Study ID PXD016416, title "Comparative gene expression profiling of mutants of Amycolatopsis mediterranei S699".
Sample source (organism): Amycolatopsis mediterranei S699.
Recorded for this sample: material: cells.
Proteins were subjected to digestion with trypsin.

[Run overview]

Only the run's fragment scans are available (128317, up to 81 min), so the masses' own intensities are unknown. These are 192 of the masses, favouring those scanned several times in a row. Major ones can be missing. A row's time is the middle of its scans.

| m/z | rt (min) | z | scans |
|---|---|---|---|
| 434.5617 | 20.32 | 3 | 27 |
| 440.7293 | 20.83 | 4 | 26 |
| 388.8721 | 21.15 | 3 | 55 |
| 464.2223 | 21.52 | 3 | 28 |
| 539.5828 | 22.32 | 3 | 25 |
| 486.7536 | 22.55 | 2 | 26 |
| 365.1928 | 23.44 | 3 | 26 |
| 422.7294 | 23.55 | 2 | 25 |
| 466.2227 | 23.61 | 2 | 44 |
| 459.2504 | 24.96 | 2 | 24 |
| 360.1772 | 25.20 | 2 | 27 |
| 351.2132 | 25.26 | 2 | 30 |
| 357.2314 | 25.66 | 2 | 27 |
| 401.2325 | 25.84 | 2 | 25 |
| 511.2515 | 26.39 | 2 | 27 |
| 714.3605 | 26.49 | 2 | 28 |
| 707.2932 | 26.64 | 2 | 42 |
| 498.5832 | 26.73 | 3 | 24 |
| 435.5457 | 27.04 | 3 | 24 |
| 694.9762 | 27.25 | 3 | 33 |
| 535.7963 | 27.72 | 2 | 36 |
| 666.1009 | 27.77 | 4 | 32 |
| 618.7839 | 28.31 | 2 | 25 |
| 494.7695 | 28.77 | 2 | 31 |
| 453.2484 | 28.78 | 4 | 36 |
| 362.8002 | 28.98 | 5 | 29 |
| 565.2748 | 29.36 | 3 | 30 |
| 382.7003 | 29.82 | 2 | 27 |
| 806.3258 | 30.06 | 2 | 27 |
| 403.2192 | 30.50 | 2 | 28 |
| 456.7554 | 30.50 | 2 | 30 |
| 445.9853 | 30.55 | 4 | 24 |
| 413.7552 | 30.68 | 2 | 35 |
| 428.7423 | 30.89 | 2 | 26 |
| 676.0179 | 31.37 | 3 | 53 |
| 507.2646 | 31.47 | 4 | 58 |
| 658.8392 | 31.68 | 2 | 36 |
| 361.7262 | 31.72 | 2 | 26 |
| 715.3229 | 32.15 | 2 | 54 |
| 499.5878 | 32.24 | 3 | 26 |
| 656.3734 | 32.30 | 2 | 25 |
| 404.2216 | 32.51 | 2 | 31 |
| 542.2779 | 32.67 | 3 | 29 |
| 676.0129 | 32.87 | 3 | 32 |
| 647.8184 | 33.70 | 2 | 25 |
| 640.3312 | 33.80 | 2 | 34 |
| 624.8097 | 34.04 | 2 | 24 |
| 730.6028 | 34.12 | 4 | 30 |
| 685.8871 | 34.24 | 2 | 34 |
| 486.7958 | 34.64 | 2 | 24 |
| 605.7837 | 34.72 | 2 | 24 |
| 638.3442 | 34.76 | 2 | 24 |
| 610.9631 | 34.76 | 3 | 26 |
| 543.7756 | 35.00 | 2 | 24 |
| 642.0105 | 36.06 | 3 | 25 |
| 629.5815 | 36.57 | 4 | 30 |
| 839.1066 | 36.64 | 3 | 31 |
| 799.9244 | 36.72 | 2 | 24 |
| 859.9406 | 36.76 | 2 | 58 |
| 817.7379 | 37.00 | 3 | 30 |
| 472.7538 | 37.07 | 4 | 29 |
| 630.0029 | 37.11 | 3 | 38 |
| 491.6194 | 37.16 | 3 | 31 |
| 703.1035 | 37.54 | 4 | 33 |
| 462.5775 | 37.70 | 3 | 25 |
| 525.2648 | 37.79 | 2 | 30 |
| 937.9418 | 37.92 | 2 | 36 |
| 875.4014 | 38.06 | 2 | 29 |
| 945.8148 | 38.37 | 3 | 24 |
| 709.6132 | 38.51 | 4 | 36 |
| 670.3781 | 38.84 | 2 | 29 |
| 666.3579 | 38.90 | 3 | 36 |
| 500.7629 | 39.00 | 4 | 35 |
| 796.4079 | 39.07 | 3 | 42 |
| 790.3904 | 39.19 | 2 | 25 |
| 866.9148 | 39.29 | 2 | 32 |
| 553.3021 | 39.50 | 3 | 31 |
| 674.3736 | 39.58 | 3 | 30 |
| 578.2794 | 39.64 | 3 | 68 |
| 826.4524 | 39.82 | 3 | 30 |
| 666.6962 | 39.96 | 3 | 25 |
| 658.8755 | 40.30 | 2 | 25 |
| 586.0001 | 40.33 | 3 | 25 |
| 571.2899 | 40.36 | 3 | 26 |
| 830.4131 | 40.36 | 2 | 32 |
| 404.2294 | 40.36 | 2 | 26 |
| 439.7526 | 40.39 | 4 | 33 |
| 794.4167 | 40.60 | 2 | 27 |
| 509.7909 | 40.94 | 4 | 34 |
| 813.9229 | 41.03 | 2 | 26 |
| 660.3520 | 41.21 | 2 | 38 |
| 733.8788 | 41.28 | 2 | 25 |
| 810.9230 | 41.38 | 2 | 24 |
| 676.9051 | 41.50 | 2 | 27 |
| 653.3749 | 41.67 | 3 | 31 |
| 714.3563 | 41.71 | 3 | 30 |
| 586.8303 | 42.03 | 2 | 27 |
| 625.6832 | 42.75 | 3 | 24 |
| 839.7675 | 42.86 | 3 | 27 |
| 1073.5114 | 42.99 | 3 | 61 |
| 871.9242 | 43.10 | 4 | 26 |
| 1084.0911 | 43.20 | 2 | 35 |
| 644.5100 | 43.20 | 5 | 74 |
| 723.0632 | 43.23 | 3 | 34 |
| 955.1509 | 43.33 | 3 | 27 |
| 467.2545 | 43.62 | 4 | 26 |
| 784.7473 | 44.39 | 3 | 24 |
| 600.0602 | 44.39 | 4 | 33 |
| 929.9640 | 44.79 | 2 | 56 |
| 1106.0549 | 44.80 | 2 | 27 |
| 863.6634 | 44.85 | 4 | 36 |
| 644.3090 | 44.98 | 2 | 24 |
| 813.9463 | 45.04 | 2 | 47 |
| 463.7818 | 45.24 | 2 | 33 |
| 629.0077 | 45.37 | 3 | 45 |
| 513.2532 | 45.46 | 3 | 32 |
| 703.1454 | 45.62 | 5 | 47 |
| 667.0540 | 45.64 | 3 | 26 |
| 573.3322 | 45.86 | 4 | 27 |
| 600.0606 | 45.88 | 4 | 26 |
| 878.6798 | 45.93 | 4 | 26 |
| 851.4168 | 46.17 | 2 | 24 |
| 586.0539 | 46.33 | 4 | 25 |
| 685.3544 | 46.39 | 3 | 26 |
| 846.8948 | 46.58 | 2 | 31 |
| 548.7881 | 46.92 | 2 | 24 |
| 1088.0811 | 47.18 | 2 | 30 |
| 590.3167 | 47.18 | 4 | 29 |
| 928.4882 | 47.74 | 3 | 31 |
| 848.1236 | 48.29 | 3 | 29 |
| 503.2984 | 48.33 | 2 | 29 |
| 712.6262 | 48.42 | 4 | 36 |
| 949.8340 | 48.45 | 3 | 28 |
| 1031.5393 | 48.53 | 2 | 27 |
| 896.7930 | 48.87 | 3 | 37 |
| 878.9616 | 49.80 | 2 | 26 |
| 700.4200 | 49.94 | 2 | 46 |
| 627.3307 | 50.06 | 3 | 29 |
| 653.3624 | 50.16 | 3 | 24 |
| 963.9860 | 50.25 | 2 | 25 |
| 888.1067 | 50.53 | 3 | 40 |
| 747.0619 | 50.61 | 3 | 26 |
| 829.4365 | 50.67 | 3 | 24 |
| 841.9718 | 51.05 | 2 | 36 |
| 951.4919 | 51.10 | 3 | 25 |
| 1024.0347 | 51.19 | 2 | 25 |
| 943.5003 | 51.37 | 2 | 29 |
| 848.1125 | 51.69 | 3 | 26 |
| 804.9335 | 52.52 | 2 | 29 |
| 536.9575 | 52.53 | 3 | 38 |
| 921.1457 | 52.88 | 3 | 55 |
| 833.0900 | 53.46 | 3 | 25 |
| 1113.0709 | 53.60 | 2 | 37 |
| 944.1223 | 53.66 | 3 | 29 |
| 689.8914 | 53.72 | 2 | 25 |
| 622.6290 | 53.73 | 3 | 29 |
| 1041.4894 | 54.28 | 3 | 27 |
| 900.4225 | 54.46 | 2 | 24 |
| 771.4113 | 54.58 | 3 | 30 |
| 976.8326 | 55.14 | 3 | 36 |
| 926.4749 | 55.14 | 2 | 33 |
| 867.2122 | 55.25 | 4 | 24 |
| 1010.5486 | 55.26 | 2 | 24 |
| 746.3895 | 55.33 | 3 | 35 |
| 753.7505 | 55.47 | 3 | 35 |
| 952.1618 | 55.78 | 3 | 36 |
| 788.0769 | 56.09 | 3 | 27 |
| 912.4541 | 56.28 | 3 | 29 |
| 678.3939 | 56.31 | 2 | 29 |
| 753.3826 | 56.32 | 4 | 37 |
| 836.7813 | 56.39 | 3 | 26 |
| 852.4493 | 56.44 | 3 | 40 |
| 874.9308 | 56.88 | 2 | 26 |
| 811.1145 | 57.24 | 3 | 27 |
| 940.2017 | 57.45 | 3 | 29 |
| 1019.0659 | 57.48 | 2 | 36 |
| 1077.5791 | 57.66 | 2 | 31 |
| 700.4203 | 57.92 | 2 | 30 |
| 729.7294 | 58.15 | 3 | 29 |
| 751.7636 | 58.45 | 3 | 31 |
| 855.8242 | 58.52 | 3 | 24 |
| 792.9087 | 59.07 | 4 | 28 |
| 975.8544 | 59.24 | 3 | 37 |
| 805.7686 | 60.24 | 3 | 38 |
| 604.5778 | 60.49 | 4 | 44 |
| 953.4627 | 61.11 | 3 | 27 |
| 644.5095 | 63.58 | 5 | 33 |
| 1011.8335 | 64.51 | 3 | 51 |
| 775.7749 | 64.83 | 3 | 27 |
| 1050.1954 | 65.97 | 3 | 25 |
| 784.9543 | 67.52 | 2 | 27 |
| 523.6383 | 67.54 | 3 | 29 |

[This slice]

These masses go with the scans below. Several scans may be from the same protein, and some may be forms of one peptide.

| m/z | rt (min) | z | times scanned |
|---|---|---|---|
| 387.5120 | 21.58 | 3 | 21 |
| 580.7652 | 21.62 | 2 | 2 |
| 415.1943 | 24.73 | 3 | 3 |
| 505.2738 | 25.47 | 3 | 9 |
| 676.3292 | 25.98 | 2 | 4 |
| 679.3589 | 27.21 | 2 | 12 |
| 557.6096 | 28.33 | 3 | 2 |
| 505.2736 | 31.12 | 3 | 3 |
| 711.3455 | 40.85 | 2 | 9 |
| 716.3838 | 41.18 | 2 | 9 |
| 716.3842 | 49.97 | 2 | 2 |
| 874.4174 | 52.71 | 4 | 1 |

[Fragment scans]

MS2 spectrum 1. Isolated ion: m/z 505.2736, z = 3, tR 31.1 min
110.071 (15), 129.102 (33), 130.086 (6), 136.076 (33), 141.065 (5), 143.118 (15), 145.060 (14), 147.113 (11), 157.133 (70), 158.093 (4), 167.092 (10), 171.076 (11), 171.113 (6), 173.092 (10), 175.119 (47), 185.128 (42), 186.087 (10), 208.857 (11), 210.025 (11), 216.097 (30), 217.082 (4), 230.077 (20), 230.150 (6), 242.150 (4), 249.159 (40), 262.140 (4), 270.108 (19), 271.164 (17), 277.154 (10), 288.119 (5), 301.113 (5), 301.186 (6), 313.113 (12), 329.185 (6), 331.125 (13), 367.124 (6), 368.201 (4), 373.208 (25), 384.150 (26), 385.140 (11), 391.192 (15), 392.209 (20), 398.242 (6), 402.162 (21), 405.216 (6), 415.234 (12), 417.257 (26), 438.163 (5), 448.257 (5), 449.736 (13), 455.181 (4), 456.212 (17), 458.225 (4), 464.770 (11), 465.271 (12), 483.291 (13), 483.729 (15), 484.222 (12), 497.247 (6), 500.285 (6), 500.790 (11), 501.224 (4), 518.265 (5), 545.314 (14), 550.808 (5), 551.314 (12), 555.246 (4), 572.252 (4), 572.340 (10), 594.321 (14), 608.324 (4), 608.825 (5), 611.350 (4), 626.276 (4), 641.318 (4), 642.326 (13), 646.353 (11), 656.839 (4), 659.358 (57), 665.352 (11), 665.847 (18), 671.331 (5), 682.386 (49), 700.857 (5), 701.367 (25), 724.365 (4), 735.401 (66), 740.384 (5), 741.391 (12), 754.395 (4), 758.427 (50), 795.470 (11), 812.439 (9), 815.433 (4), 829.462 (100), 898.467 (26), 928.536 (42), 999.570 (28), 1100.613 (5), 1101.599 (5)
Ranked matches:
* IANDTAVAVNQGGKR (secure)
Source protein: Ribonucleoside-diphosphate reductase (RAM_14635, A0A9R0U8C9)
Matched peaks:
ion	m/z
a2	157.133
y1-NH3	158.093
y1	175.119
b2	185.128
internal AVA	242.150
internal DTA-H2O	270.108
internal DTA	288.119
internal AND	301.113
internal NDT-H2O	313.113
internal NDT	331.125
internal ANDT	402.162
y8²⁺	415.234
y4	417.257
y9²⁺	464.770
y9²⁺+i	465.271
y10²⁺	500.285
y5	545.314
y11²⁺	550.808
y12²⁺	608.324
y12²⁺+i	608.825
y6-NH3	642.326
y13-NH3²⁺	656.839
y6	659.358
y13²⁺	665.352
y14²⁺	700.857
y7-NH3	741.391
y7	758.427
y8-NH3	812.439
y8	829.462
y9	928.536
y10	999.570
y11	1100.613

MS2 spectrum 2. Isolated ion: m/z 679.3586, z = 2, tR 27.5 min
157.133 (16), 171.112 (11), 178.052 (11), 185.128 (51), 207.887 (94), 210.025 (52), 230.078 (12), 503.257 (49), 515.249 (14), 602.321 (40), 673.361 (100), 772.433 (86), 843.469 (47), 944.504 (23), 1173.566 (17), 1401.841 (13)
Relative to scan 1, this peptide measures about 156.10 Da lighter. The peaks in common include that scan's b2. Moved by the same mass: scan 1's y6 to 503.257 (y5 here), y7 to 602.321 (y6 here), y8 to 673.361 (y7 here), y9 to 772.433 (y8 here), y10 to 843.469 (y9 here).
Ranked matches:
* IANDTAVAVNQGGK (secure)
Source protein: Ribonucleoside-diphosphate reductase (RAM_14635, A0A9R0U8C9)
Matched peaks:
ion	m/z
a2	157.133
internal AV	171.112
b2	185.128
internal ND	230.078
y5	503.257
b5	515.249
y6	602.321
y7	673.361
y8	772.433
y9	843.469
y10	944.504
y12	1173.566

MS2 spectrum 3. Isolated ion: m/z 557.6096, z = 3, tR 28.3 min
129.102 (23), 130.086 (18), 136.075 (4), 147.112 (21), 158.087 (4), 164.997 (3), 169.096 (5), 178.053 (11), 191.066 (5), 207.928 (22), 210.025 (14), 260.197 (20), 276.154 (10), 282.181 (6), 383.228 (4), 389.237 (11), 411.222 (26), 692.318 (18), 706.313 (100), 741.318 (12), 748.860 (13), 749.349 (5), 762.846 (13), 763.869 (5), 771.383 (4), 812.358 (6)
Ranked matches:
* YREYEAAADRGEIK (probable)
Source protein: Ribonucleoside-diphosphate reductase (RAM_14635, A0A9R0U8C9)
Matched peaks:
ion	m/z
y1-H2O	129.102
y1-NH3	130.086
imm. Y	136.075
y1	147.112
y2	260.197
y3	389.237
b12²⁺	706.313
b5	741.318
b13²⁺	762.846
b6	812.358

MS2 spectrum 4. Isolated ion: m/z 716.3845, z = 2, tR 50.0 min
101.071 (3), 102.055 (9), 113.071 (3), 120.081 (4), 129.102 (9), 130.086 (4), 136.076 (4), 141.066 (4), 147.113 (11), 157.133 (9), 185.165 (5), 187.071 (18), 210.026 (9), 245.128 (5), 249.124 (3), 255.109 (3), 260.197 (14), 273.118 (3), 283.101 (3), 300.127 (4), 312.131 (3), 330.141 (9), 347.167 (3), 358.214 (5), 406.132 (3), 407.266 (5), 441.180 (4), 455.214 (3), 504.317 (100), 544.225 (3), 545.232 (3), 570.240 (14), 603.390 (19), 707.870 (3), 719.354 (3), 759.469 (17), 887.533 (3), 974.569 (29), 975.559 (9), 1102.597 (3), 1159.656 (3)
Ranked matches:
* GTNGQSQGVVPFLK (secure)
Source protein: Ribonucleoside-diphosphate reductase (RAM_14635, A0A9R0U8C9)
Matched peaks:
ion	m/z
imm. Q	101.071
imm. F	120.081
y1-H2O	129.102
y1-NH3	130.086
b2-H2O	141.066
y1	147.113
a3	245.128
b3-H2O	255.109
y2	260.197
b3	273.118
b4-H2O	312.131
b4	330.141
internal PFL	358.214
y3	407.266
b5-NH3	441.180
y4	504.317
b6	545.232
y5	603.390
parent-NH3²⁺	707.870
y7	759.469
y8	887.533
y9	974.569
y11	1159.656

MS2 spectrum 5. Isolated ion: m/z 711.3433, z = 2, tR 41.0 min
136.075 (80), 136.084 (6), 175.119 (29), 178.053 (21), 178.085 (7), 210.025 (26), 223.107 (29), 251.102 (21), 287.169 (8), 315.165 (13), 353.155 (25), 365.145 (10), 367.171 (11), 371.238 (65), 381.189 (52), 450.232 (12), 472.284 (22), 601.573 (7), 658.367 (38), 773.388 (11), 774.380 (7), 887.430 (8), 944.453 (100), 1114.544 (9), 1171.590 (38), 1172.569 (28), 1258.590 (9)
Ranked matches:
* YSGGLGNDWTPVR (secure)
Source protein: Ribonucleoside-diphosphate reductase (RAM_14635, A0A9R0U8C9)
Matched peaks:
ion	m/z
imm. Y	136.075
y1	175.119
a2	223.107
b2	251.102
internal SGGL	315.165
b4	365.145
y3	371.238
y4	472.284
y5	658.367
y6	773.388
y7	887.430
y8	944.453
y10	1114.544
y11	1171.590
y12	1258.590

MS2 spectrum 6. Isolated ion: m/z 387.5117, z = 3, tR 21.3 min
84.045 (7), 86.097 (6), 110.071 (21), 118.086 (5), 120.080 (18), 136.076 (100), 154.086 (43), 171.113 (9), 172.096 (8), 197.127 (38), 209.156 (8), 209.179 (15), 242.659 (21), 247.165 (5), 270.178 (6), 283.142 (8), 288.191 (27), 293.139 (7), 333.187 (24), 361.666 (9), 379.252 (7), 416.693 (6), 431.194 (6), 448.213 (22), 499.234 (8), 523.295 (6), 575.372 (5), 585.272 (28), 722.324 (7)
Ranked matches:
* YFQHHDGTR (secure)
Source protein: Ribonucleoside-diphosphate reductase (RAM_14635, A0A9R0U8C9)
Matched peaks:
ion	m/z
imm. Q-NH3	84.045
imm. H	110.071
imm. F	120.080
imm. Y	136.076
a2	283.142
y5²⁺	293.139
y3	333.187
y6²⁺	361.666
y7-H2O²⁺	416.693
y4	448.213
y8²⁺	499.234
y5	585.272
y6	722.324

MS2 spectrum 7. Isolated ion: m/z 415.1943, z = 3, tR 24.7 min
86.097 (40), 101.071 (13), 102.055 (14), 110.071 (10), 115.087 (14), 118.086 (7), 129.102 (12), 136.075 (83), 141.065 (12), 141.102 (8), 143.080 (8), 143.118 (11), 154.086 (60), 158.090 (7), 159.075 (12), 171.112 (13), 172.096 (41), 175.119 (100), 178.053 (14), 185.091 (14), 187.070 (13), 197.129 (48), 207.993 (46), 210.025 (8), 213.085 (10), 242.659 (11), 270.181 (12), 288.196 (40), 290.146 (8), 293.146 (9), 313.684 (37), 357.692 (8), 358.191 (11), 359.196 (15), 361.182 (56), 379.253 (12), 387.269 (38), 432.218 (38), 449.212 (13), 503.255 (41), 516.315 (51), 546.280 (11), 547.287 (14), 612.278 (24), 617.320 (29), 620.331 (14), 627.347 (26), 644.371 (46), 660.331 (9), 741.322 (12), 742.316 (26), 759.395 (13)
Ranked matches:
* YREYEAAADR (secure)
Source protein: Ribonucleoside-diphosphate reductase (RAM_14635, A0A9R0U8C9)
Matched peaks:
ion	m/z
imm. E	102.055
imm. Y	136.075
y1-NH3	158.090
y1	175.119
y2	290.146
y3	361.182
y4	432.218
b3	449.212
y5	503.255
b4	612.278
b5	741.322

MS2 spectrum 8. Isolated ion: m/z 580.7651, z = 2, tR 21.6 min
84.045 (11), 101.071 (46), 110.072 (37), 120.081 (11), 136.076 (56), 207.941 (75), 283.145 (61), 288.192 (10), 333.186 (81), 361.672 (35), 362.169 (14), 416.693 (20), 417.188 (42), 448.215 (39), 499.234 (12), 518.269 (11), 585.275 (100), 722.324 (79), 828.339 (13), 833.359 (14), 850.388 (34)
The same neutral mass as scan 6, in a different charge state and at about the same time. Shared peaks include that scan's y3, y4, y5, y6, y6²⁺ and y8²⁺.
Ranked matches:
* YFQHHDGTR (secure)
Source protein: Ribonucleoside-diphosphate reductase (RAM_14635, A0A9R0U8C9)
Matched peaks:
ion	m/z
imm. Q-NH3	84.045
imm. Q	101.071
imm. H	110.072
imm. F	120.081
imm. Y	136.076
a2	283.145
y3	333.186
y6²⁺	361.672
y7-H2O²⁺	416.693
y7-NH3²⁺	417.188
y4	448.215
y8²⁺	499.234
y5	585.275
y6	722.324
b6	828.339
y7-NH3	833.359
y7	850.388

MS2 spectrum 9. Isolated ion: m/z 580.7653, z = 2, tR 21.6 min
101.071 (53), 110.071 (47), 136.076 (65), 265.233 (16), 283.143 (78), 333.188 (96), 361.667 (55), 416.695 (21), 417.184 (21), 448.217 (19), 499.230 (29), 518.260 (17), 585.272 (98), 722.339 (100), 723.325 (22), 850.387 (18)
The same precursor as scan 8 and at about the same time. Recurring here: scan 8's y3, y4, y5, y6, y6²⁺, y7 and y8²⁺.
Ranked matches:
* YFQHHDGTR (secure)
Source protein: Ribonucleoside-diphosphate reductase (RAM_14635, A0A9R0U8C9)
Matched peaks:
ion	m/z
imm. Q	101.071
imm. H	110.071
imm. Y	136.076
a2	283.143
y3	333.188
y6²⁺	361.667
y7-H2O²⁺	416.695
y7-NH3²⁺	417.184
y4	448.217
y8²⁺	499.230
y5	585.272
y6	722.339
y7	850.387

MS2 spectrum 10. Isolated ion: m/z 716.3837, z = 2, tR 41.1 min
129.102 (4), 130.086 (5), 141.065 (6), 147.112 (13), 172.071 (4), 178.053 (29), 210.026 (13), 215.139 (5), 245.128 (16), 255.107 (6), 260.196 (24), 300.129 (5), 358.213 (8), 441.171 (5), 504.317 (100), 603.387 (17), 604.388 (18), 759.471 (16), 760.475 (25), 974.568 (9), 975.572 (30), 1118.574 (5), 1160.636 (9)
Same precursor as scan 4, but 9 min earlier. Shared peaks include that scan's y1, y2, y4, y5, y7 and y9.
Ranked matches:
* GTNGQSQGVVPFLK (probable)
Source protein: Ribonucleoside-diphosphate reductase (RAM_14635, A0A9R0U8C9)
Matched peaks:
ion	m/z
y1-H2O	129.102
y1-NH3	130.086
b2-H2O	141.065
y1	147.112
internal NG	172.071
a3	245.128
b3-H2O	255.107
y2	260.196
internal NGQ	300.129
internal PFL	358.213
b5-NH3	441.171
y4	504.317
y5	603.387
y7	759.471
y9	974.568

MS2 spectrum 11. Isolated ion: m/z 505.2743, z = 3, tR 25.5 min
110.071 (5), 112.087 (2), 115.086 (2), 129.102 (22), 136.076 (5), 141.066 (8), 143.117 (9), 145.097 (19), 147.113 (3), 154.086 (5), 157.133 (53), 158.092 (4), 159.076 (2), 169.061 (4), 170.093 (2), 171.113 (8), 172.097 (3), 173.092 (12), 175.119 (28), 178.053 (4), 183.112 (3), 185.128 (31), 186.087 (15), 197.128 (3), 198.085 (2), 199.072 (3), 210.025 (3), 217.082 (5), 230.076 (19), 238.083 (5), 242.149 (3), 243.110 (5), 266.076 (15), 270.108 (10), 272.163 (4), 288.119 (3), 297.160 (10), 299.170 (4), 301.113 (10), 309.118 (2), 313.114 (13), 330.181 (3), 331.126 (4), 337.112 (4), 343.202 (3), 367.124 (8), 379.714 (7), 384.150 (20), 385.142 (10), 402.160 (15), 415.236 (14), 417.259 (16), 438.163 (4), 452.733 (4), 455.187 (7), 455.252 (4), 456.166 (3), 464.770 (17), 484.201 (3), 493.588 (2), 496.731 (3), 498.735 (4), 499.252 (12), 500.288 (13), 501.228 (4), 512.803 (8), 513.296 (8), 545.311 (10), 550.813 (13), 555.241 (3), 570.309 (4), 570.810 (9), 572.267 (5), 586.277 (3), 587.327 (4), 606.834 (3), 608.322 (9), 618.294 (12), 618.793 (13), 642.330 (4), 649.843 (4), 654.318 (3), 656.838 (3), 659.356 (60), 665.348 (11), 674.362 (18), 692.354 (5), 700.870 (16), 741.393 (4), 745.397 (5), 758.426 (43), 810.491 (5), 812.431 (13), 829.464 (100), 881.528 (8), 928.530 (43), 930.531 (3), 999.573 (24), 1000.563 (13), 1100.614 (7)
Same precursor as scan 1, but 6 min earlier. Recurring here: scan 1's y9²⁺, y10, y10²⁺, y11, y11²⁺, y12²⁺, y13²⁺ and y14²⁺.
Ranked matches:
* IANDTAVAVNQGGKR (secure)
Source protein: Ribonucleoside-diphosphate reductase (RAM_14635, A0A9R0U8C9)
Matched peaks:
ion	m/z
imm. R-NH3	112.087
internal AV-CO	143.117
internal TA-CO	145.097
a2	157.133
y1-NH3	158.092
internal AV	171.113
internal TA	173.092
y1	175.119
b2	185.128
internal AN	186.087
internal DT-H2O	199.072
internal DT	217.082
internal ND	230.076
internal AVA	242.149
internal NQ	243.110
internal DTA-H2O	270.108
internal TAV	272.163
internal DTA	288.119
b3	299.170
internal AND	301.113
internal NDT-H2O	313.114
y6²⁺	330.181
internal NDT	331.126
y7²⁺	379.714
internal ANDT	402.160
y8²⁺	415.236
y4	417.259
y9²⁺	464.770
y10²⁺	500.288
y5	545.311
y11²⁺	550.813
b6	586.277
y12²⁺	608.322
y6-NH3	642.330
y13-NH3²⁺	656.838
y6	659.356
y13²⁺	665.348
y14-NH3²⁺	692.354
y14²⁺	700.870
y7-NH3	741.393
y7	758.426
y8-NH3	812.431
y8	829.464
y9	928.530
y10	999.573
y11	1100.614

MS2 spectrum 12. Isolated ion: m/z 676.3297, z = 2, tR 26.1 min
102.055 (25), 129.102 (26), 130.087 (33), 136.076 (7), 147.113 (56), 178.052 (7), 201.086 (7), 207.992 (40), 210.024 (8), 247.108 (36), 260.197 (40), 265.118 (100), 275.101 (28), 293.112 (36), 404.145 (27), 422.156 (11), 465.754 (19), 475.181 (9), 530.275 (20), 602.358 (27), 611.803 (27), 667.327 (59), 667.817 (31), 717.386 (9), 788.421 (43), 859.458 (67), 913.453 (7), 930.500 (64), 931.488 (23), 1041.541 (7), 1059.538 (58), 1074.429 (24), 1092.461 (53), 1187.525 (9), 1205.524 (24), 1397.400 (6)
Against scan 3, this peptide measures about 319.16 Da lighter. The peaks in common include that scan's y1 and y2. Moved by the same mass: that scan's b5 to 422.156 (b3 here).
Ranked matches:
* EYEAAADRGEIK (secure)
Source protein: Ribonucleoside-diphosphate reductase (RAM_14635, A0A9R0U8C9)
Matched peaks:
ion	m/z
a1	102.055
y1-H2O	129.102
y1-NH3	130.087
imm. Y	136.076
y1	147.113
internal EA	201.086
y2	260.197
a2	265.118
b2-H2O	275.101
b2	293.112
b3-H2O	404.145
b3	422.156
y9²⁺	465.754
b4-H2O	475.181
y10²⁺	530.275
y5	602.358
y11²⁺	611.803
parent-H2O²⁺	667.327
parent-NH3²⁺	667.817
y6	717.386
y7	788.421
y8	859.458
y9	930.500
y10-H2O	1041.541
y10	1059.538
b10-H2O	1074.429
b10	1092.461
b11-H2O	1187.525
b11	1205.524

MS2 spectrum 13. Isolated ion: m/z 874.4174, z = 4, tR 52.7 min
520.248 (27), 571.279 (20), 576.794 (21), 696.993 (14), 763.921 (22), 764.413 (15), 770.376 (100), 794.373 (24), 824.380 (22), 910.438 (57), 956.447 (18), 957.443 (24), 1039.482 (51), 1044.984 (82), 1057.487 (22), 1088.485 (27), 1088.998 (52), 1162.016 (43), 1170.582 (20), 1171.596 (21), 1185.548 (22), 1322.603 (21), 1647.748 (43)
Ranked matches:
* RVEADAQWTLFSPNETPDLHDLYGNEFATR isolated at M+2 (probable)
Source protein: Ribonucleoside-diphosphate reductase (RAM_14635, A0A9R0U8C9)
Matched peaks:
ion	m/z
b9-H2O²⁺	520.248
b5	571.279
b10-H2O²⁺	576.794
y18³⁺	696.993
b7	770.376
y7	794.373
y14²⁺	824.380
b8	956.447
y8	957.443
b9-H2O	1039.482
y18²⁺	1044.984
b9	1057.487
y19²⁺	1088.485
y20²⁺	1162.016
b10	1170.582
b10+i	1171.596
y10	1185.548
y11	1322.603
y14	1647.748

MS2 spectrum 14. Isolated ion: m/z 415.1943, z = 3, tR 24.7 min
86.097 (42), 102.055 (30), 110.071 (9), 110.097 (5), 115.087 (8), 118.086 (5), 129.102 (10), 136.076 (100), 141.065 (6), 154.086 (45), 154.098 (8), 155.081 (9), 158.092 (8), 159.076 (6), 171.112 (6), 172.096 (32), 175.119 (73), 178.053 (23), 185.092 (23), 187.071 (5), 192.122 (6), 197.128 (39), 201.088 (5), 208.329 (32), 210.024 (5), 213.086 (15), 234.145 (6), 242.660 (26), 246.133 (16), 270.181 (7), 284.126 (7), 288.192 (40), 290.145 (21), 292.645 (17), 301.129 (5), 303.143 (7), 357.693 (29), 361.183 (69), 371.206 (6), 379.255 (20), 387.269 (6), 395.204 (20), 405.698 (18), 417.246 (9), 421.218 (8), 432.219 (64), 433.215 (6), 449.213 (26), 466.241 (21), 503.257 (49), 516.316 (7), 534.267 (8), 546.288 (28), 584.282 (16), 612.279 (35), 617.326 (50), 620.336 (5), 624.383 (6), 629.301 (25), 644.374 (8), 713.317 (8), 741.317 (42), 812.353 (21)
Same precursor as scan 7 and at about the same time. Shared peaks include that scan's b3, b4, b5, y1, y2, y3, y4 and y5.
Ranked matches:
* YREYEAAADR (secure)
Source protein: Ribonucleoside-diphosphate reductase (RAM_14635, A0A9R0U8C9)
Matched peaks:
ion	m/z
imm. E	102.055
imm. Y	136.076
y1-NH3	158.092
y1	175.119
y2	290.145
b2-NH3	303.143
y3	361.183
a3	421.218
y4	432.219
b3	449.213
y5	503.257
a4	584.282
b4	612.279
b5	741.317
b6	812.353
Probable second peptide in the scan: DPAEIER (2+), giving b2 213.086, b3 284.126, y3 417.246, y4 546.288, y5 617.326

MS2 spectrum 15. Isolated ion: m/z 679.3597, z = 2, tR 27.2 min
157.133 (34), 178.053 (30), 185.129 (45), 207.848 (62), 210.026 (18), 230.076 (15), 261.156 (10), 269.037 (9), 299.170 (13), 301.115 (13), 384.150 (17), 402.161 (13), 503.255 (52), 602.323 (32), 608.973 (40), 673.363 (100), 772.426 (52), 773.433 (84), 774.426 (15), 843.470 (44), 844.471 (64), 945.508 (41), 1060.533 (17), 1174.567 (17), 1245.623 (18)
Same precursor as scan 2 and at about the same time. The peaks in common include scan 2's b2, y5, y6, y7, y8 and y9.
Ranked matches:
* IANDTAVAVNQGGK (secure)
Source protein: Ribonucleoside-diphosphate reductase (RAM_14635, A0A9R0U8C9)
Matched peaks:
ion	m/z
a2	157.133
b2	185.129
internal ND	230.076
y3	261.156
b3	299.170
internal AND	301.115
internal ANDT	402.161
y5	503.255
y6	602.323
y7	673.363
y8	772.426
y9	843.470

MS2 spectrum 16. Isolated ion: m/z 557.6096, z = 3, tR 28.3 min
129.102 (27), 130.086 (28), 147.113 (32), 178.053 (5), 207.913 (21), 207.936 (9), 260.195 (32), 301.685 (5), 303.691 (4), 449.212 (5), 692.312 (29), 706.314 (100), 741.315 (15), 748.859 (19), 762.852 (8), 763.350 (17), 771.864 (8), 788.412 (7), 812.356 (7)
The same precursor as scan 3 and at about the same time. The peaks in common include that scan's b5, b6, b12²⁺, b13²⁺, y1 and y2.
Ranked matches:
* YREYEAAADRGEIK (secure)
Source protein: Ribonucleoside-diphosphate reductase (RAM_14635, A0A9R0U8C9)
Matched peaks:
ion	m/z
y1-H2O	129.102
y1-NH3	130.086
y1	147.113
y2	260.195
y5²⁺	301.685
b3	449.212
b12²⁺	706.314
b5	741.315
b13²⁺	762.852
y7	788.412
b6	812.356

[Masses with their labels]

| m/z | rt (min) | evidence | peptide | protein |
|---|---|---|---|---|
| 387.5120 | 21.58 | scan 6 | YFQHHDGTR | Ribonucleoside-diphosphate reductase (A0A9R0U8C9) |
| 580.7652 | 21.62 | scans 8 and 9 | YFQHHDGTR | Ribonucleoside-diphosphate reductase (A0A9R0U8C9) |
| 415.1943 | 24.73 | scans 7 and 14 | YREYEAAADR | Ribonucleoside-diphosphate reductase (A0A9R0U8C9) |
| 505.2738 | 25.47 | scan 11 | IANDTAVAVNQGGKR | Ribonucleoside-diphosphate reductase (A0A9R0U8C9) |
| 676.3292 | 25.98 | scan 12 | EYEAAADRGEIK | Ribonucleoside-diphosphate reductase (A0A9R0U8C9) |
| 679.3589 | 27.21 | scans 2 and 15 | IANDTAVAVNQGGK | Ribonucleoside-diphosphate reductase (A0A9R0U8C9) |
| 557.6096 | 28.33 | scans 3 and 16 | YREYEAAADRGEIK | Ribonucleoside-diphosphate reductase (A0A9R0U8C9) |
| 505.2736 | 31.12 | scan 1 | IANDTAVAVNQGGKR | Ribonucleoside-diphosphate reductase (A0A9R0U8C9) |
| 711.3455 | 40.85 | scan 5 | YSGGLGNDWTPVR | Ribonucleoside-diphosphate reductase (A0A9R0U8C9) |
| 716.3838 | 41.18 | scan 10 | GTNGQSQGVVPFLK | Ribonucleoside-diphosphate reductase (A0A9R0U8C9) |
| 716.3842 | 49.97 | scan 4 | GTNGQSQGVVPFLK | Ribonucleoside-diphosphate reductase (A0A9R0U8C9) |
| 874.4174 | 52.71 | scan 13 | RVEADAQWTLFSPNETPDLHDLYGNEFATR isolated at M+2 | Ribonucleoside-diphosphate reductase (A0A9R0U8C9) |

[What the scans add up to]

- Scans 1, 2, 3, 4, 5, 6, 7, 8, 9, 10, 11, 12, 13, 14, 15 and 16: 9 peptides of Ribonucleoside-diphosphate reductase (RAM_14635, A0A9R0U8C9). These scans cover residues 290-298, 381-393, 401-429 and 477-520 of its 972 residues.